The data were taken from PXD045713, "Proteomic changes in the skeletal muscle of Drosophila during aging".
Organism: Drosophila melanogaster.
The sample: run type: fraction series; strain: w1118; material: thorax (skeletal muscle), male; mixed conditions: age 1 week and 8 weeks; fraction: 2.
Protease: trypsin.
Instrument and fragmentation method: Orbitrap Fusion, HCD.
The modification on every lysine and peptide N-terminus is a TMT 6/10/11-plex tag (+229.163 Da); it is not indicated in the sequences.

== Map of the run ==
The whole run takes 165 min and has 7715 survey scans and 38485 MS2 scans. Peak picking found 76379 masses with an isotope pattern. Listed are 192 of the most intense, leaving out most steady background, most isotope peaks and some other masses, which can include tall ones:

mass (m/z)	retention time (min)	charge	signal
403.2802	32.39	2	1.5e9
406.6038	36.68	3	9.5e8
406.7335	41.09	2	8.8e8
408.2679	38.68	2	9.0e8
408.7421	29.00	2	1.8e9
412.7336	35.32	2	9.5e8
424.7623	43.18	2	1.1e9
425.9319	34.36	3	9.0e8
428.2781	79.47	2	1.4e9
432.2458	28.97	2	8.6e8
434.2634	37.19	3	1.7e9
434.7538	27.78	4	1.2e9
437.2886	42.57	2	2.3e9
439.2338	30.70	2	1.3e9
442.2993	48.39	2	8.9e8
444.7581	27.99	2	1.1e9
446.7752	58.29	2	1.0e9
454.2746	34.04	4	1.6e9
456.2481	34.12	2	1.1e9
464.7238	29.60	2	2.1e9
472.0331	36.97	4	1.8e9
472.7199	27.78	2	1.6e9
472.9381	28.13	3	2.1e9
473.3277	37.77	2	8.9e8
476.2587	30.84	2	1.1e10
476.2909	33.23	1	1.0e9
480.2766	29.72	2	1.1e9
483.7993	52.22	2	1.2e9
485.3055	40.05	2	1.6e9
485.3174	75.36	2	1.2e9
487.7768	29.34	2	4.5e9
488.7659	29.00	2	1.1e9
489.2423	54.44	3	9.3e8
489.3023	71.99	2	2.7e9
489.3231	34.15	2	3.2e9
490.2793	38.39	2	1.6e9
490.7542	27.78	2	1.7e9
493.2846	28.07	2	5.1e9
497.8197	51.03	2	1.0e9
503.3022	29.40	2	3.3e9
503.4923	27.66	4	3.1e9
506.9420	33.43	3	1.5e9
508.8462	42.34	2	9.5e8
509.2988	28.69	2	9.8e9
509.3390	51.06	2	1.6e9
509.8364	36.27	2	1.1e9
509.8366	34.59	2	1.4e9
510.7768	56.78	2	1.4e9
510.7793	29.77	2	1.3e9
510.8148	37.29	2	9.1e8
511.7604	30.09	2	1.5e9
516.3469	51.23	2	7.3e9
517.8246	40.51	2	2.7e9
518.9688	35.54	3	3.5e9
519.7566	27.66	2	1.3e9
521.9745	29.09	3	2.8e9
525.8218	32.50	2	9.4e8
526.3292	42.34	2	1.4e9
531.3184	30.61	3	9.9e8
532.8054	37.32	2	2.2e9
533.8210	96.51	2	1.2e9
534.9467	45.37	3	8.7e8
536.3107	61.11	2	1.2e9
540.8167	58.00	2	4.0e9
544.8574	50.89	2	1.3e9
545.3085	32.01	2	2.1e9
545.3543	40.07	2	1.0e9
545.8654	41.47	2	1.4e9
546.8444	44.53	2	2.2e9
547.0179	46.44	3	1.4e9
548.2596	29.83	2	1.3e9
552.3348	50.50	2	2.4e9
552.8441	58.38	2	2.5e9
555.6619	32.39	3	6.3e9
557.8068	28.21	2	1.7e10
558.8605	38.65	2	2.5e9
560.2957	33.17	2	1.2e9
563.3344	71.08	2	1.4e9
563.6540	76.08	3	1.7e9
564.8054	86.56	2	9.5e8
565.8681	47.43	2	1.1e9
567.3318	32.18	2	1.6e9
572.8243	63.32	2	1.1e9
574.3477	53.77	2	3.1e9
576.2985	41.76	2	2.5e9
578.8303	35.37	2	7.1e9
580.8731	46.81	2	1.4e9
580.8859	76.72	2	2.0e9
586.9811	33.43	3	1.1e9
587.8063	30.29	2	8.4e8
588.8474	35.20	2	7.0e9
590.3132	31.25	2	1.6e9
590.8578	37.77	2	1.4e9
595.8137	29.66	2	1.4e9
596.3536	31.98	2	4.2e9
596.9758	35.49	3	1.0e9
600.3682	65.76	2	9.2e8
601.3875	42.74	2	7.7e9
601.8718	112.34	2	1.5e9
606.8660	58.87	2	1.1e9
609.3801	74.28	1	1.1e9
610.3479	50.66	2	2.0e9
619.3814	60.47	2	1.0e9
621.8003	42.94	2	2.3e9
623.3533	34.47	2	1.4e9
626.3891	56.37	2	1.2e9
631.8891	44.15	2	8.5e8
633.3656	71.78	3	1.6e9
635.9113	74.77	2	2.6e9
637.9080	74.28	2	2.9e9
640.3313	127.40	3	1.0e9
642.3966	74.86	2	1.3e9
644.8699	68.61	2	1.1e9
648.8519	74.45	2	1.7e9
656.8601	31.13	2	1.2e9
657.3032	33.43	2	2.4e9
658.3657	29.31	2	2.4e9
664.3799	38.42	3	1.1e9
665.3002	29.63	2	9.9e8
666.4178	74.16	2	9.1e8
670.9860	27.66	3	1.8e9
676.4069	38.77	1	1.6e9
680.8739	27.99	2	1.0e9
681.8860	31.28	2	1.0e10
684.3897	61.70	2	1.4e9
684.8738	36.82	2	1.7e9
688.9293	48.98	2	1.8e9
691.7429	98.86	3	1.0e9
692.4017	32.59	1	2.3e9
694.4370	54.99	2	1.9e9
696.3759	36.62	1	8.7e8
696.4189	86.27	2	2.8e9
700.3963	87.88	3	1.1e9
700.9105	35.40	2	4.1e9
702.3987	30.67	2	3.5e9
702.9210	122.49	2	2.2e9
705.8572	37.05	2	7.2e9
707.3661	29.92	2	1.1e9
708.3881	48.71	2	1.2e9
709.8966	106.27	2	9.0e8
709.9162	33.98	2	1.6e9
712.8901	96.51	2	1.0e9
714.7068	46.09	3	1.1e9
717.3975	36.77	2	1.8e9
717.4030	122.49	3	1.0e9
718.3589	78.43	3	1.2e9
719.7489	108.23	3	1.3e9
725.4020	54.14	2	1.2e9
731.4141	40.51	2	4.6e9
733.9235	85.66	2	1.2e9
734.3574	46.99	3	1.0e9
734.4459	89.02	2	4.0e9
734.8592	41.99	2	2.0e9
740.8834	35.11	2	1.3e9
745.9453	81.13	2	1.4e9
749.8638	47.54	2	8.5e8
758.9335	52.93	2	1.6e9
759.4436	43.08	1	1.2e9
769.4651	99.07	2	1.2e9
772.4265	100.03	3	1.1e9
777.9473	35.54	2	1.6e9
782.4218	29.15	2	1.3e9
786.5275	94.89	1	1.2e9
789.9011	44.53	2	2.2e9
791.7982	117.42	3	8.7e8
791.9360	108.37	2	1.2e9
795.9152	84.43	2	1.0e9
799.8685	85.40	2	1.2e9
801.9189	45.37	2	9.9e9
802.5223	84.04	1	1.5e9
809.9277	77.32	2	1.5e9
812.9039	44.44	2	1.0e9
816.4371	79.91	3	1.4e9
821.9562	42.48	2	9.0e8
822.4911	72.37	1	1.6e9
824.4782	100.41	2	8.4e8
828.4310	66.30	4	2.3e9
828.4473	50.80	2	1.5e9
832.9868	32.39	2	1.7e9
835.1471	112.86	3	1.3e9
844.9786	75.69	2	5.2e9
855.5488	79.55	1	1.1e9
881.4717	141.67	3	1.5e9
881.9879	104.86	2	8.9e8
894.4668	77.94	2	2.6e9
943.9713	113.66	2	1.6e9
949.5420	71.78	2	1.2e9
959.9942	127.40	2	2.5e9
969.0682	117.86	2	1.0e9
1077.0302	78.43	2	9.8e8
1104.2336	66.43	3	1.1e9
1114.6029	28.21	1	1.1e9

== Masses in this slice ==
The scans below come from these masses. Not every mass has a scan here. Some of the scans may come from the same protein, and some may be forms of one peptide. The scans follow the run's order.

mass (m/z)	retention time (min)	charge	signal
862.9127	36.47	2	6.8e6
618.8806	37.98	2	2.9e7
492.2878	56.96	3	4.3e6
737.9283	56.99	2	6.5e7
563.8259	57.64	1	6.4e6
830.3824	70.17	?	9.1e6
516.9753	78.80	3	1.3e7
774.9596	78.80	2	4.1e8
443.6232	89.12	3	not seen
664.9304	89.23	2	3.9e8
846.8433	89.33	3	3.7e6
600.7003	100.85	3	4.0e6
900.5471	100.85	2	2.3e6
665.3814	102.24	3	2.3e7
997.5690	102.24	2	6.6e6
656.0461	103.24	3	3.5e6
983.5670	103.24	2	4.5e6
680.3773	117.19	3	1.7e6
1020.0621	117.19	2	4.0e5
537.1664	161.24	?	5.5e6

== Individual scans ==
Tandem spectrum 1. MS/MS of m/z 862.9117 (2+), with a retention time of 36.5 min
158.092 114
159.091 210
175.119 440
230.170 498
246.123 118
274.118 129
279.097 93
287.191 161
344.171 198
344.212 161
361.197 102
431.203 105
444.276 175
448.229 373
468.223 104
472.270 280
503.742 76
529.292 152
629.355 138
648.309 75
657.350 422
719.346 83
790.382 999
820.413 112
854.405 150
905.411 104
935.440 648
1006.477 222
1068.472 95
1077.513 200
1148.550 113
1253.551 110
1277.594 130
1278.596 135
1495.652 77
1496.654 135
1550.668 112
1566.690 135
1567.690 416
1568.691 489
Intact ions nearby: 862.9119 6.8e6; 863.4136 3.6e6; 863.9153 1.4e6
Peak labels:
y1 175.119
y2 361.197
y3 448.229
y5 648.309
y6 719.346
y7 790.382
y8 905.411
y9 1068.472
y11 1253.551
b1 287.191
b2 344.212
b3 472.270
b4 529.292
b5 657.350
b6 820.413
b7 935.440
b8 1006.477
b9 1077.513
b10 1148.550
b11 1277.594
y1-NH3 158.092
y2-NH3 344.171
y3-NH3 431.203
a3 444.276
a5 629.355
precursor-NH3 2+ 854.405
internal SW-CO 246.123
internal SW 274.118
internal YD 279.097
imm. W 159.091
tag ion 230.170
b11 M+1 1278.596
Matches:
  GGQGQYDAAAESWR - 0.99
Protein: Neuropeptide CCHamide-1 (CCHa1, Q4V4I9)

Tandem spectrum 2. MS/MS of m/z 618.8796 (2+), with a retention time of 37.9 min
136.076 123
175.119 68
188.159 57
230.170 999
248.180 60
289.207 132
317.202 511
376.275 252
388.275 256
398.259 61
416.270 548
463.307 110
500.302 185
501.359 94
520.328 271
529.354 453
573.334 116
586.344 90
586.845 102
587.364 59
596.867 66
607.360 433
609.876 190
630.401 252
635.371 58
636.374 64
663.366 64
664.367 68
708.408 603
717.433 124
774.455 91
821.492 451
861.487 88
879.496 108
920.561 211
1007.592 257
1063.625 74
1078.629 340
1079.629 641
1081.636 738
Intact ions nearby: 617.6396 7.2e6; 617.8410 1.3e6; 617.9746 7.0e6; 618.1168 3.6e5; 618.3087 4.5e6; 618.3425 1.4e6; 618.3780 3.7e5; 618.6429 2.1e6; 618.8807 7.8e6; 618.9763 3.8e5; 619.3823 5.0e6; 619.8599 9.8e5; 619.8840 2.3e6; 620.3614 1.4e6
Peak labels:
y1 376.275
y2 463.307
y3 520.328
y4 607.360
y5 708.408
y6 821.492
y7 920.561
b1 317.202
b2 416.270
b3 529.354
b4 630.401
b5 717.433
b6 774.455
b7 861.487
b2-H2O 398.259
a1 289.207
a2 388.275
a3 501.359
precursor-H2O 2+ 609.876
tag ion 230.170
Matches:
  SVLTSGSK - 0.99
Protein: GTPase-activating protein skywalker (sky, Q9VIH7)

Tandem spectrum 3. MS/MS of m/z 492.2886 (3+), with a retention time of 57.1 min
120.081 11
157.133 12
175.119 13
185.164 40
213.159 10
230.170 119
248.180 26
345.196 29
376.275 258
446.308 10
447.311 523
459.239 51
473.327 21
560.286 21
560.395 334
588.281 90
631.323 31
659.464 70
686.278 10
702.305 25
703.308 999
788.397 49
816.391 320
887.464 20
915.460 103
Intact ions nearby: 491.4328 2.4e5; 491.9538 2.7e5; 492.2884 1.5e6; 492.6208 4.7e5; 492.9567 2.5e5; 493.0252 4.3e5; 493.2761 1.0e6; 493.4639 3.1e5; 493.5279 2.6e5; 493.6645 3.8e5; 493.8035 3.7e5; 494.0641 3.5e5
Peak labels:
y1 376.275
y2 447.311
y3 560.395
y4 659.464
b1 345.196
b2 459.239
b3 588.281
b4 703.308
b5 816.391
b6 915.460
b4-NH3 686.278
a3 560.286
a5 788.397
a6 887.464
internal IV-CO 185.164
internal IV 213.159
tag ion 230.170
Matches:
  DNEDIVIAK - 0.99
Protein: Protein disulfide-isomerase (Pdi, P54399)

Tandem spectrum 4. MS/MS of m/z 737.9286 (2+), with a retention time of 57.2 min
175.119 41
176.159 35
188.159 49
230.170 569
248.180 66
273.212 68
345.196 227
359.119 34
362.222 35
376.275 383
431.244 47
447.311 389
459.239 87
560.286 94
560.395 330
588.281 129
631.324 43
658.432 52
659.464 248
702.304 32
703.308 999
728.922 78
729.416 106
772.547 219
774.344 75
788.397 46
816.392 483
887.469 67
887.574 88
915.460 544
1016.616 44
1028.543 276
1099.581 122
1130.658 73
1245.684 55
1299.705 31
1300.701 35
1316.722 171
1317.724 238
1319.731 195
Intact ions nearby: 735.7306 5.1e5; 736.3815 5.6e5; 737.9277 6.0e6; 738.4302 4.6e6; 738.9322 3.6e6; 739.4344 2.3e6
Same neutral mass as scan 3, in a different charge state and at about the same time. The peaks in common include scan 3's b3, b4, b5, b6, y1, y2, y3 and y4.
Peak labels:
y1 376.275
y2 447.311
y3 560.395
y4 659.464
y5 772.547
y6 887.574
y7 1016.616
y8 1130.658
b1 345.196
b2 459.239
b3 588.281
b4 703.308
b5 816.392
b6 915.460
b7 1028.543
b8 1099.581
a2 431.244
a3 560.286
a5 788.397
a6 887.469
precursor-H2O 2+ 728.922
precursor-NH3 2+ 729.416
internal NED 359.119
tag ion 230.170
Matches:
  DNEDIVIAK - 0.99
Protein: Protein disulfide-isomerase (Pdi, P54399)

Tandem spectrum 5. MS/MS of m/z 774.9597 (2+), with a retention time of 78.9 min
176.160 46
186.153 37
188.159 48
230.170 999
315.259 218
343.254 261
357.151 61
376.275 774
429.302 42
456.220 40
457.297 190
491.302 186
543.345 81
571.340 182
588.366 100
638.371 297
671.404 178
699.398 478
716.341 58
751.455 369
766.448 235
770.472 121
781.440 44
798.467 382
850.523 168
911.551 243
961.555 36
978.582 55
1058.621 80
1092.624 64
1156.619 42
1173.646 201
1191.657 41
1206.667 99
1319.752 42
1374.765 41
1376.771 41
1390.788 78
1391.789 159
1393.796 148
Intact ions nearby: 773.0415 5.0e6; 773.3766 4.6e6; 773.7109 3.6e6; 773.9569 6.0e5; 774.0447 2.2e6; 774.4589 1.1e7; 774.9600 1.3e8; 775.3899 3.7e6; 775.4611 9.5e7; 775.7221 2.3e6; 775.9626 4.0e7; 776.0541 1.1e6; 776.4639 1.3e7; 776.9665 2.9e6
Peak labels:
y1 376.275
y2 491.302
y3 638.371
y4 751.455
y5 850.523
y6 978.582
y7 1092.624
y8 1206.667
b1 343.254
b2 457.297
b3 571.340
b4 699.398
b5 798.467
b6 911.551
b7 1058.621
b8 1173.646
y6-NH3 961.555
b5-NH3 781.440
b8-NH3 1156.619
a1 315.259
a2 429.302
a3 543.345
a4 671.404
a5 770.472
precursor-NH3 2+ 766.448
internal NNQ 357.151
internal NNQV 456.220
tag ion 230.170
Matches:
  LNNQVLFDK - 0.99
Protein: Small ribosomal subunit protein eS25 (RpS25, P48588)

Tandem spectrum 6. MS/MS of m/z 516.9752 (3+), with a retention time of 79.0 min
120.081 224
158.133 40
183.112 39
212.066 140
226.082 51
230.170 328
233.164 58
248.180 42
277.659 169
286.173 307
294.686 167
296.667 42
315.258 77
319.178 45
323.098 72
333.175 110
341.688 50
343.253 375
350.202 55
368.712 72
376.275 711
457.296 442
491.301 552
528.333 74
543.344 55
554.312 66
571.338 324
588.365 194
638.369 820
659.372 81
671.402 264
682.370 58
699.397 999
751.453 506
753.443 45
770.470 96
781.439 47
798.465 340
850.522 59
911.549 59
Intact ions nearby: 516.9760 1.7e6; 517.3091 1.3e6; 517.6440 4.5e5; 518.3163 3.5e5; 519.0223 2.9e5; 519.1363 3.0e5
Same neutral mass as scan 5, at another charge and at about the same time. The peaks in common include that scan's b4, b5, b6, y1, y2, y3, y4 and y5.
Peak labels:
y1 376.275
y2 491.301
y3 638.369
y4 751.453
y5 850.522
b1 343.253
b2 457.296
b3 571.338
b4 699.397
b5 798.465
b6 911.549
b3-NH3 554.312
b4-NH3 682.370
b5-NH3 781.439
a1 315.258
a3 543.344
a4 671.402
a5 770.470
imm. F 120.081
tag ion 230.170
Matches:
  LNNQVLFDK - 0.99
Protein: Small ribosomal subunit protein eS25 (RpS25, P48588)

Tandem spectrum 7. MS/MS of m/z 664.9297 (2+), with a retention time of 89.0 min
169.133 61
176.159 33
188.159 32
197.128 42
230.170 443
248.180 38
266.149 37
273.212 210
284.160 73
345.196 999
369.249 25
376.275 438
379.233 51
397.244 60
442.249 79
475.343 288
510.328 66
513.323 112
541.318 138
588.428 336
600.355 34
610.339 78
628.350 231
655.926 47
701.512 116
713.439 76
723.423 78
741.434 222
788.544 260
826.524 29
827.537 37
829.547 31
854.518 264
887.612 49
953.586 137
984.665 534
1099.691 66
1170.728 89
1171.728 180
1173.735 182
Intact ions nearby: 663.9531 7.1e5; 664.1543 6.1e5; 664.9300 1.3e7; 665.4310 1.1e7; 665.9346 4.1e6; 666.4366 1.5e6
Peak labels:
y1 376.275
y2 475.343
y3 588.428
y4 701.512
y5 788.544
y6 887.612
y7 984.665
b1 345.196
b2 442.249
b3 541.318
b4 628.350
b5 741.434
b6 854.518
b7 953.586
b4-H2O 610.339
b5-H2O 723.423
a3 513.323
a4 600.355
a5 713.439
a6 826.524
precursor-H2O 2+ 655.926
internal PV-CO 169.133
internal PV 197.128
internal PVS-H2O 266.149
internal PVS 284.160
internal PVSI 397.244
internal PVSIL 510.328
tag ion 230.170
Matches:
  DPVSILVK - 0.99
Protein: Eukaryotic initiation factor 4A (eIF4A, Q02748)

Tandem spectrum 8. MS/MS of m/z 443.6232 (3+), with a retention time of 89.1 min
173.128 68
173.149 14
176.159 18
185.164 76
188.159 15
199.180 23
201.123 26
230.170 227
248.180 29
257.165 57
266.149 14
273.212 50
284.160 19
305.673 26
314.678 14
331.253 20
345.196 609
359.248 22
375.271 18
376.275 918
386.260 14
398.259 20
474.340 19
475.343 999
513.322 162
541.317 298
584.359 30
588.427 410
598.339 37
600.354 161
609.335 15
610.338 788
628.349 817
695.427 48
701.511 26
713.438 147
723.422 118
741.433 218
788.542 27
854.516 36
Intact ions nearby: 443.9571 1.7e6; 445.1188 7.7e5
The same neutral mass as scan 7, at another charge and at about the same time. Shared peaks include scan 7's b4, b5, b6, y1, y2, y3, y4 and y5.
Peak labels:
y1 376.275
y2 475.343
y3 588.427
y4 701.511
y5 788.542
b1 345.196
b3 541.317
b4 628.349
b5 741.433
b6 854.516
y1-NH3 359.248
y5-NH3 2+ 386.260
b4-H2O 610.338
b5-H2O 723.422
a3 513.322
a4 600.354
a5 713.438
internal SI-CO 173.128
internal SI 201.123
internal PVS-H2O 266.149
internal PVS 284.160
tag ion 230.170
Matches:
  DPVSILVK - 0.99
Protein: Eukaryotic initiation factor 4A (eIF4A, Q02748)

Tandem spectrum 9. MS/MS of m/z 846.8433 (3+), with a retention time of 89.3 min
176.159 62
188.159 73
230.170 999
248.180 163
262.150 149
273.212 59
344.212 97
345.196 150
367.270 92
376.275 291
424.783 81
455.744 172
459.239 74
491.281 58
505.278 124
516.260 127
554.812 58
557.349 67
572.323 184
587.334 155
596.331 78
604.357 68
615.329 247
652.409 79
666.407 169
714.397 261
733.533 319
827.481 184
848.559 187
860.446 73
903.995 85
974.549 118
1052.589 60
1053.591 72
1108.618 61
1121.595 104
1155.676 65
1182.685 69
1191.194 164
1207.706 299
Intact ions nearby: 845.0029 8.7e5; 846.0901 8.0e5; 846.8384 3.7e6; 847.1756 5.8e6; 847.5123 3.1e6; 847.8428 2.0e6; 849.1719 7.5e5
Peak labels:
y1 376.275
y2 733.533
y2 2+ 367.270
y3 848.559
y3 2+ 424.783
y6 1207.706
y6 2+ 604.357
b1 345.196
b2 459.239
b3 516.260
b4 615.329
b5 714.397
b6 827.481
b7 974.549
b8 2+ 666.407
a4 587.334
tag ion 230.170
Matches:
  DNGVVLFKPFDDKK - 0.99
Protein: Protein disulfide-isomerase (Pdi, P54399)

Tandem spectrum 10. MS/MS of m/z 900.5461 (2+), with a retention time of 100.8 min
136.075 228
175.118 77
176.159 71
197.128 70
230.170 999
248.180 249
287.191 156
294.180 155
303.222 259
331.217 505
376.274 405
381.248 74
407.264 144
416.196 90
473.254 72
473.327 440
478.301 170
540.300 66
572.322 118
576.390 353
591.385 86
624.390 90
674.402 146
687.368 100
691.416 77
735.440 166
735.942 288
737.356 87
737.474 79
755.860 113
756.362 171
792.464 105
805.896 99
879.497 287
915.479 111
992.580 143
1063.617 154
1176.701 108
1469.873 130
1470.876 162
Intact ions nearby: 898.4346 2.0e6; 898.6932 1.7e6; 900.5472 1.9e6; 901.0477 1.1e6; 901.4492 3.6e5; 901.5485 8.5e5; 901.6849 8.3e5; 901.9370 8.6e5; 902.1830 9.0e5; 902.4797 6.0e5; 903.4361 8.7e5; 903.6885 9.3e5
Peak labels:
y1 376.274
y3 576.390
y4 691.416
y5 792.464
y6 879.497
y7 992.580
y8 1063.617
y9 1176.701
y12 1469.873
y12 2+ 735.440
b1 331.217
b4 624.390
b5 737.474
a1 303.222
internal PV 197.128
internal PPV 294.180
internal PVLA 381.248
internal PPVL 407.264
internal PPVLA 478.301
internal PPVLAI 591.385
tag ion 230.170
y12 2+ M+1 735.942
y12 M+1 1470.876
Matches:
  TPPVLAISTDSLK - 0.99
Protein: Acinus, isoform A (Acn, Q9VJ12)

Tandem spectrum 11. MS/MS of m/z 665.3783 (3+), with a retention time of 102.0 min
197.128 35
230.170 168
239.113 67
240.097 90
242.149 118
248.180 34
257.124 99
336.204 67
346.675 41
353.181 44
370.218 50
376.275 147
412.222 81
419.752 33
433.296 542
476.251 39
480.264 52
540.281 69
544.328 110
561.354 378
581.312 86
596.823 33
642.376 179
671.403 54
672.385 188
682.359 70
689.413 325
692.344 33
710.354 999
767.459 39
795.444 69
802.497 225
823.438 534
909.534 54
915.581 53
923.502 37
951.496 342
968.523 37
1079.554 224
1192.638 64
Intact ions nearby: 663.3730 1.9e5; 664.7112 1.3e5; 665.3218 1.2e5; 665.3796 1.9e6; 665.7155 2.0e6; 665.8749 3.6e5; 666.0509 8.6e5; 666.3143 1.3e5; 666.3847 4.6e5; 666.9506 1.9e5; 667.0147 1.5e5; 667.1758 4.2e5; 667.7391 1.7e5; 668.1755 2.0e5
Peak labels:
y1 376.275
y2 433.296
y3 561.354
y4 689.413
y5 802.497
y6 915.581
b2 480.264
b3 581.312
b4 710.354
b5 823.438
b6 951.496
b7 1079.554
b8 1192.638
y3-NH3 544.328
y4-H2O 671.403
y4-NH3 672.385
b4-H2O 692.344
a4 682.359
a5 795.444
a6 923.502
internal IQ 242.149
internal QQ 257.124
tag ion 230.170
Matches:
  SYTEIQQLLQQGK - 0.99
Protein: GTPase-activating protein skywalker (sky, Q9VIH7)

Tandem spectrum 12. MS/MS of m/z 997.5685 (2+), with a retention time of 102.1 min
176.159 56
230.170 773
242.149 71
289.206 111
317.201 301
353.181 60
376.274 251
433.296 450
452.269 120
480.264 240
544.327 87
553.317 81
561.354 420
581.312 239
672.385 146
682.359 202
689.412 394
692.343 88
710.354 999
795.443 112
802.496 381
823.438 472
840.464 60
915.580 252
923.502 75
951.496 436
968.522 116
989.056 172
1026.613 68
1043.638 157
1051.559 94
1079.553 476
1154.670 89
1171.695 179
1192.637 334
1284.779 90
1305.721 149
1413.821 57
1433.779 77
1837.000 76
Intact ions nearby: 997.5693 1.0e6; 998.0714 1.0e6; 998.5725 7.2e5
Same neutral mass as scan 11, in a different charge state and at about the same time. The peaks in common include that scan's b7, b8, y1, y2, y3, y4, y5 and y6.
Peak labels:
y1 376.274
y2 433.296
y3 561.354
y4 689.412
y5 802.496
y6 915.580
y7 1043.638
y8 1171.695
y9 1284.779
y10 1413.821
b1 317.201
b2 480.264
b3 581.312
b4 710.354
b5 823.438
b6 951.496
b7 1079.553
b8 1192.637
b9 1305.721
b10 1433.779
y3-NH3 544.327
y4-NH3 672.385
y7-NH3 1026.613
y8-NH3 1154.670
b4-H2O 692.343
a1 289.206
a2 452.269
a3 553.317
a4 682.359
a5 795.443
a6 923.502
a7 1051.559
precursor-NH3 2+ 989.056
internal IQ 242.149
tag ion 230.170
Matches:
  SYTEIQQLLQQGK - 0.99
Protein: GTPase-activating protein skywalker (sky, Q9VIH7)

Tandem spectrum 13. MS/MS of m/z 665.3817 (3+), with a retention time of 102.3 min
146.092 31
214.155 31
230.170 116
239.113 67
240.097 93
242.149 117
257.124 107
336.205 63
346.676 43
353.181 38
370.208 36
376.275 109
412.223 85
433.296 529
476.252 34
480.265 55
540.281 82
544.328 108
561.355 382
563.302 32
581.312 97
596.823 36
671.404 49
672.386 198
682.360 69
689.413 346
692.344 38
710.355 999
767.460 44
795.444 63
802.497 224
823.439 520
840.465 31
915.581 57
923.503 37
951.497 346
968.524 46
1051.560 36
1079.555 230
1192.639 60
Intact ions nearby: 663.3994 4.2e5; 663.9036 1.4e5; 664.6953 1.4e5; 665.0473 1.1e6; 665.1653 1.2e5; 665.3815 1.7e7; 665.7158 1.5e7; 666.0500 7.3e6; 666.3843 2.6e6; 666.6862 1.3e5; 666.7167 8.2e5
The same neutral mass as scan 12, in a different charge state and at about the same time. The peaks in common include that scan's b7, b8, y1, y2, y3, y4, y5 and y6.
Peak labels:
y1 376.275
y2 433.296
y3 561.355
y4 689.413
y5 802.497
y6 915.581
b2 480.265
b3 581.312
b4 710.355
b5 823.439
b6 951.497
b7 1079.555
b8 1192.639
y3-NH3 544.328
y4-H2O 671.404
y4-NH3 672.386
b3-H2O 563.302
b4-H2O 692.344
a4 682.360
a5 795.444
a6 923.503
a7 1051.560
internal IQ-CO 214.155
internal IQ 242.149
internal QQ 257.124
internal IQQ 370.208
tag ion 230.170
Matches:
  SYTEIQQLLQQGK - 0.99
Protein: GTPase-activating protein skywalker (sky, Q9VIH7)

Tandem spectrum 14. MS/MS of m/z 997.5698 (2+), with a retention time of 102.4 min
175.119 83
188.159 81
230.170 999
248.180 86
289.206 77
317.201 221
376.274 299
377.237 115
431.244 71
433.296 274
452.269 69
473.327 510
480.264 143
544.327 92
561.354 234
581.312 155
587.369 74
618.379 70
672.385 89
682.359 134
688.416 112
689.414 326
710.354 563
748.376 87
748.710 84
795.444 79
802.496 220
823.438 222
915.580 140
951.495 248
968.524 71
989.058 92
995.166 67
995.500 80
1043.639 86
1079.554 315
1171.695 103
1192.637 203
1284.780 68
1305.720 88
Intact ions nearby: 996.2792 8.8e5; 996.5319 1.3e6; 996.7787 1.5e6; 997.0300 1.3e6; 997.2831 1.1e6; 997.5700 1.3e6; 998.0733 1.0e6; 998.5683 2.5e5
The same neutral mass as scan 13, in a different charge state and at about the same time. The peaks in common include that scan's b7, b8, y1, y2, y3, y4, y5 and y6.
Peak labels:
y1 376.274
y2 433.296
y3 561.354
y4 689.414
y5 802.496
y6 915.580
y7 1043.639
y8 1171.695
y9 1284.780
b1 317.201
b2 480.264
b3 581.312
b4 710.354
b5 823.438
b6 951.495
b7 1079.554
b8 1192.637
b9 1305.720
y3-NH3 544.327
y4-NH3 672.385
a1 289.206
a2 452.269
a4 682.359
a5 795.444
precursor-NH3 2+ 989.058
tag ion 230.170
Matches:
  SYTEIQQLLQQGK - 0.99
Protein: GTPase-activating protein skywalker (sky, Q9VIH7)

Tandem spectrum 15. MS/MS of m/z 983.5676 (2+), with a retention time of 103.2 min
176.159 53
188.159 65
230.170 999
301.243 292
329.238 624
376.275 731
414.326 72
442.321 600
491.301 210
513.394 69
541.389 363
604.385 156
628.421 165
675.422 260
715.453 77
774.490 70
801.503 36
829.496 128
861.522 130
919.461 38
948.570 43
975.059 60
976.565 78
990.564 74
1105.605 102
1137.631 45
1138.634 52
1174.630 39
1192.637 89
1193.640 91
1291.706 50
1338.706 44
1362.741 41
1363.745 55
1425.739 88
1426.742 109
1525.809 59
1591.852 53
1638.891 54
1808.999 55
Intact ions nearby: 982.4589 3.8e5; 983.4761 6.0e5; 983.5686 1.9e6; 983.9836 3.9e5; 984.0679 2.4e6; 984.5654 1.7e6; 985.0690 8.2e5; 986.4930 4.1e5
Peak labels:
y1 376.275
y2 491.301
y3 604.385
y4 675.422
y5 774.490
y6 861.522
y7 990.564
y8 1137.631
y10 1338.706
y11 1425.739
b1 329.238
b2 442.321
b3 541.389
b4 628.421
b5 715.453
b6 829.496
b7 976.565
b8 1105.605
b9 1192.637
b10 1291.706
b11 1362.741
b9-H2O 1174.630
a1 301.243
a2 414.326
a3 513.394
a6 801.503
a7 948.570
precursor-NH3 2+ 975.059
tag ion 230.170
y8 M+1 1138.634
b9 M+1 1193.640
b11 M+1 1363.745
y11 M+1 1426.742
Matches:
  VLVSSNFESVALDK - 0.99
Protein: Protein disulfide-isomerase (Pdi, P54399)

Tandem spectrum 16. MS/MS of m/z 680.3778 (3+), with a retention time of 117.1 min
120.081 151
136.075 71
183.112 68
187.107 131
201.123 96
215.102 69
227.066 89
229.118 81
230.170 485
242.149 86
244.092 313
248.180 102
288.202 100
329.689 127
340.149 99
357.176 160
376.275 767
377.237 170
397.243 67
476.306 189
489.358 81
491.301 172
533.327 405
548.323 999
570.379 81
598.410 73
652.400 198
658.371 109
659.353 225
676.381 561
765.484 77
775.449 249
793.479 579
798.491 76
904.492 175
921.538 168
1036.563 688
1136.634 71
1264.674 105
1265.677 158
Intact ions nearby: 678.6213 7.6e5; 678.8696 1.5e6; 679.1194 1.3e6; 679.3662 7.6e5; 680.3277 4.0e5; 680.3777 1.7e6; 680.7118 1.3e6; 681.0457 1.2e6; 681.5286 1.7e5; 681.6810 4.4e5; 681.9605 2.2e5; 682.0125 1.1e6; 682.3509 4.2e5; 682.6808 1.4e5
Peak labels:
y1 376.275
y2 491.301
y3 548.323
y4 676.381
y5 775.449
y6 904.492
b1 377.237
b2 476.306
b3 533.327
b5 793.479
b6 921.538
b7 1036.563
b9 1264.674
y4-H2O 658.371
y4-NH3 659.353
y4-H2O 2+ 329.689
a5 765.484
internal DV-CO 187.107
internal VE-CO 201.123
internal DV 215.102
internal VE 229.118
internal LQ 242.149
internal QD 244.092
internal LQD 357.176
imm. F 120.081
tag ion 230.170
b9 M+1 1265.677
Matches:
  FVGFLQDVEVQGDK - 0.99
Protein: Protein CLEC16A homolog (ema, Q9VEV4)

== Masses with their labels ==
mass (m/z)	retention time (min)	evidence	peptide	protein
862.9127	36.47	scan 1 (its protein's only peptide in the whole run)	GGQGQYDAAAESWR	CCHa1 (rests on one peptide)
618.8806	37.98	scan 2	SVLTSGSK	sky
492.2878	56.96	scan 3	DNEDIVIAK	Pdi
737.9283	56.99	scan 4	DNEDIVIAK	Pdi
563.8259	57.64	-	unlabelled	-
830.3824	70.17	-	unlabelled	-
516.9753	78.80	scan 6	LNNQVLFDK	RpS25
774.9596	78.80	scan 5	LNNQVLFDK	RpS25
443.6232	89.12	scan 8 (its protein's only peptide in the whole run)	DPVSILVK	eIF4A (rests on one peptide)
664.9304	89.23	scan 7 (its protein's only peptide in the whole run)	DPVSILVK	eIF4A (rests on one peptide)
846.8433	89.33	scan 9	DNGVVLFKPFDDKK	Pdi
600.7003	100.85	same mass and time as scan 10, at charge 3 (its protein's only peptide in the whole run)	TPPVLAISTDSLK	Acn (rests on one peptide)
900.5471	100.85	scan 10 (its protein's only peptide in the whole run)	TPPVLAISTDSLK	Acn (rests on one peptide)
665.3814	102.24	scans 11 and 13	SYTEIQQLLQQGK	sky
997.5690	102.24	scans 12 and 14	SYTEIQQLLQQGK	sky
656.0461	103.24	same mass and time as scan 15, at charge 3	VLVSSNFESVALDK	Pdi
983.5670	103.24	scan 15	VLVSSNFESVALDK	Pdi
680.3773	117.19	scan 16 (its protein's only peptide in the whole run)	FVGFLQDVEVQGDK	ema (rests on one peptide)
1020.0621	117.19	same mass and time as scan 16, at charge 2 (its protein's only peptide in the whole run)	FVGFLQDVEVQGDK	ema (rests on one peptide)
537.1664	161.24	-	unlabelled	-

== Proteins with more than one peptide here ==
- Scans 2, 11, 12, 13 and 14: 2 peptides of GTPase-activating protein skywalker (sky, Q9VIH7). These scans cover residues 58-70 and 357-364 of its 587 residues.
- Scans 3, 4, 9 and 15: 3 peptides of Protein disulfide-isomerase (Pdi, P54399). These scans cover residues 200-213, 371-384 and 416-424 of its 496 residues.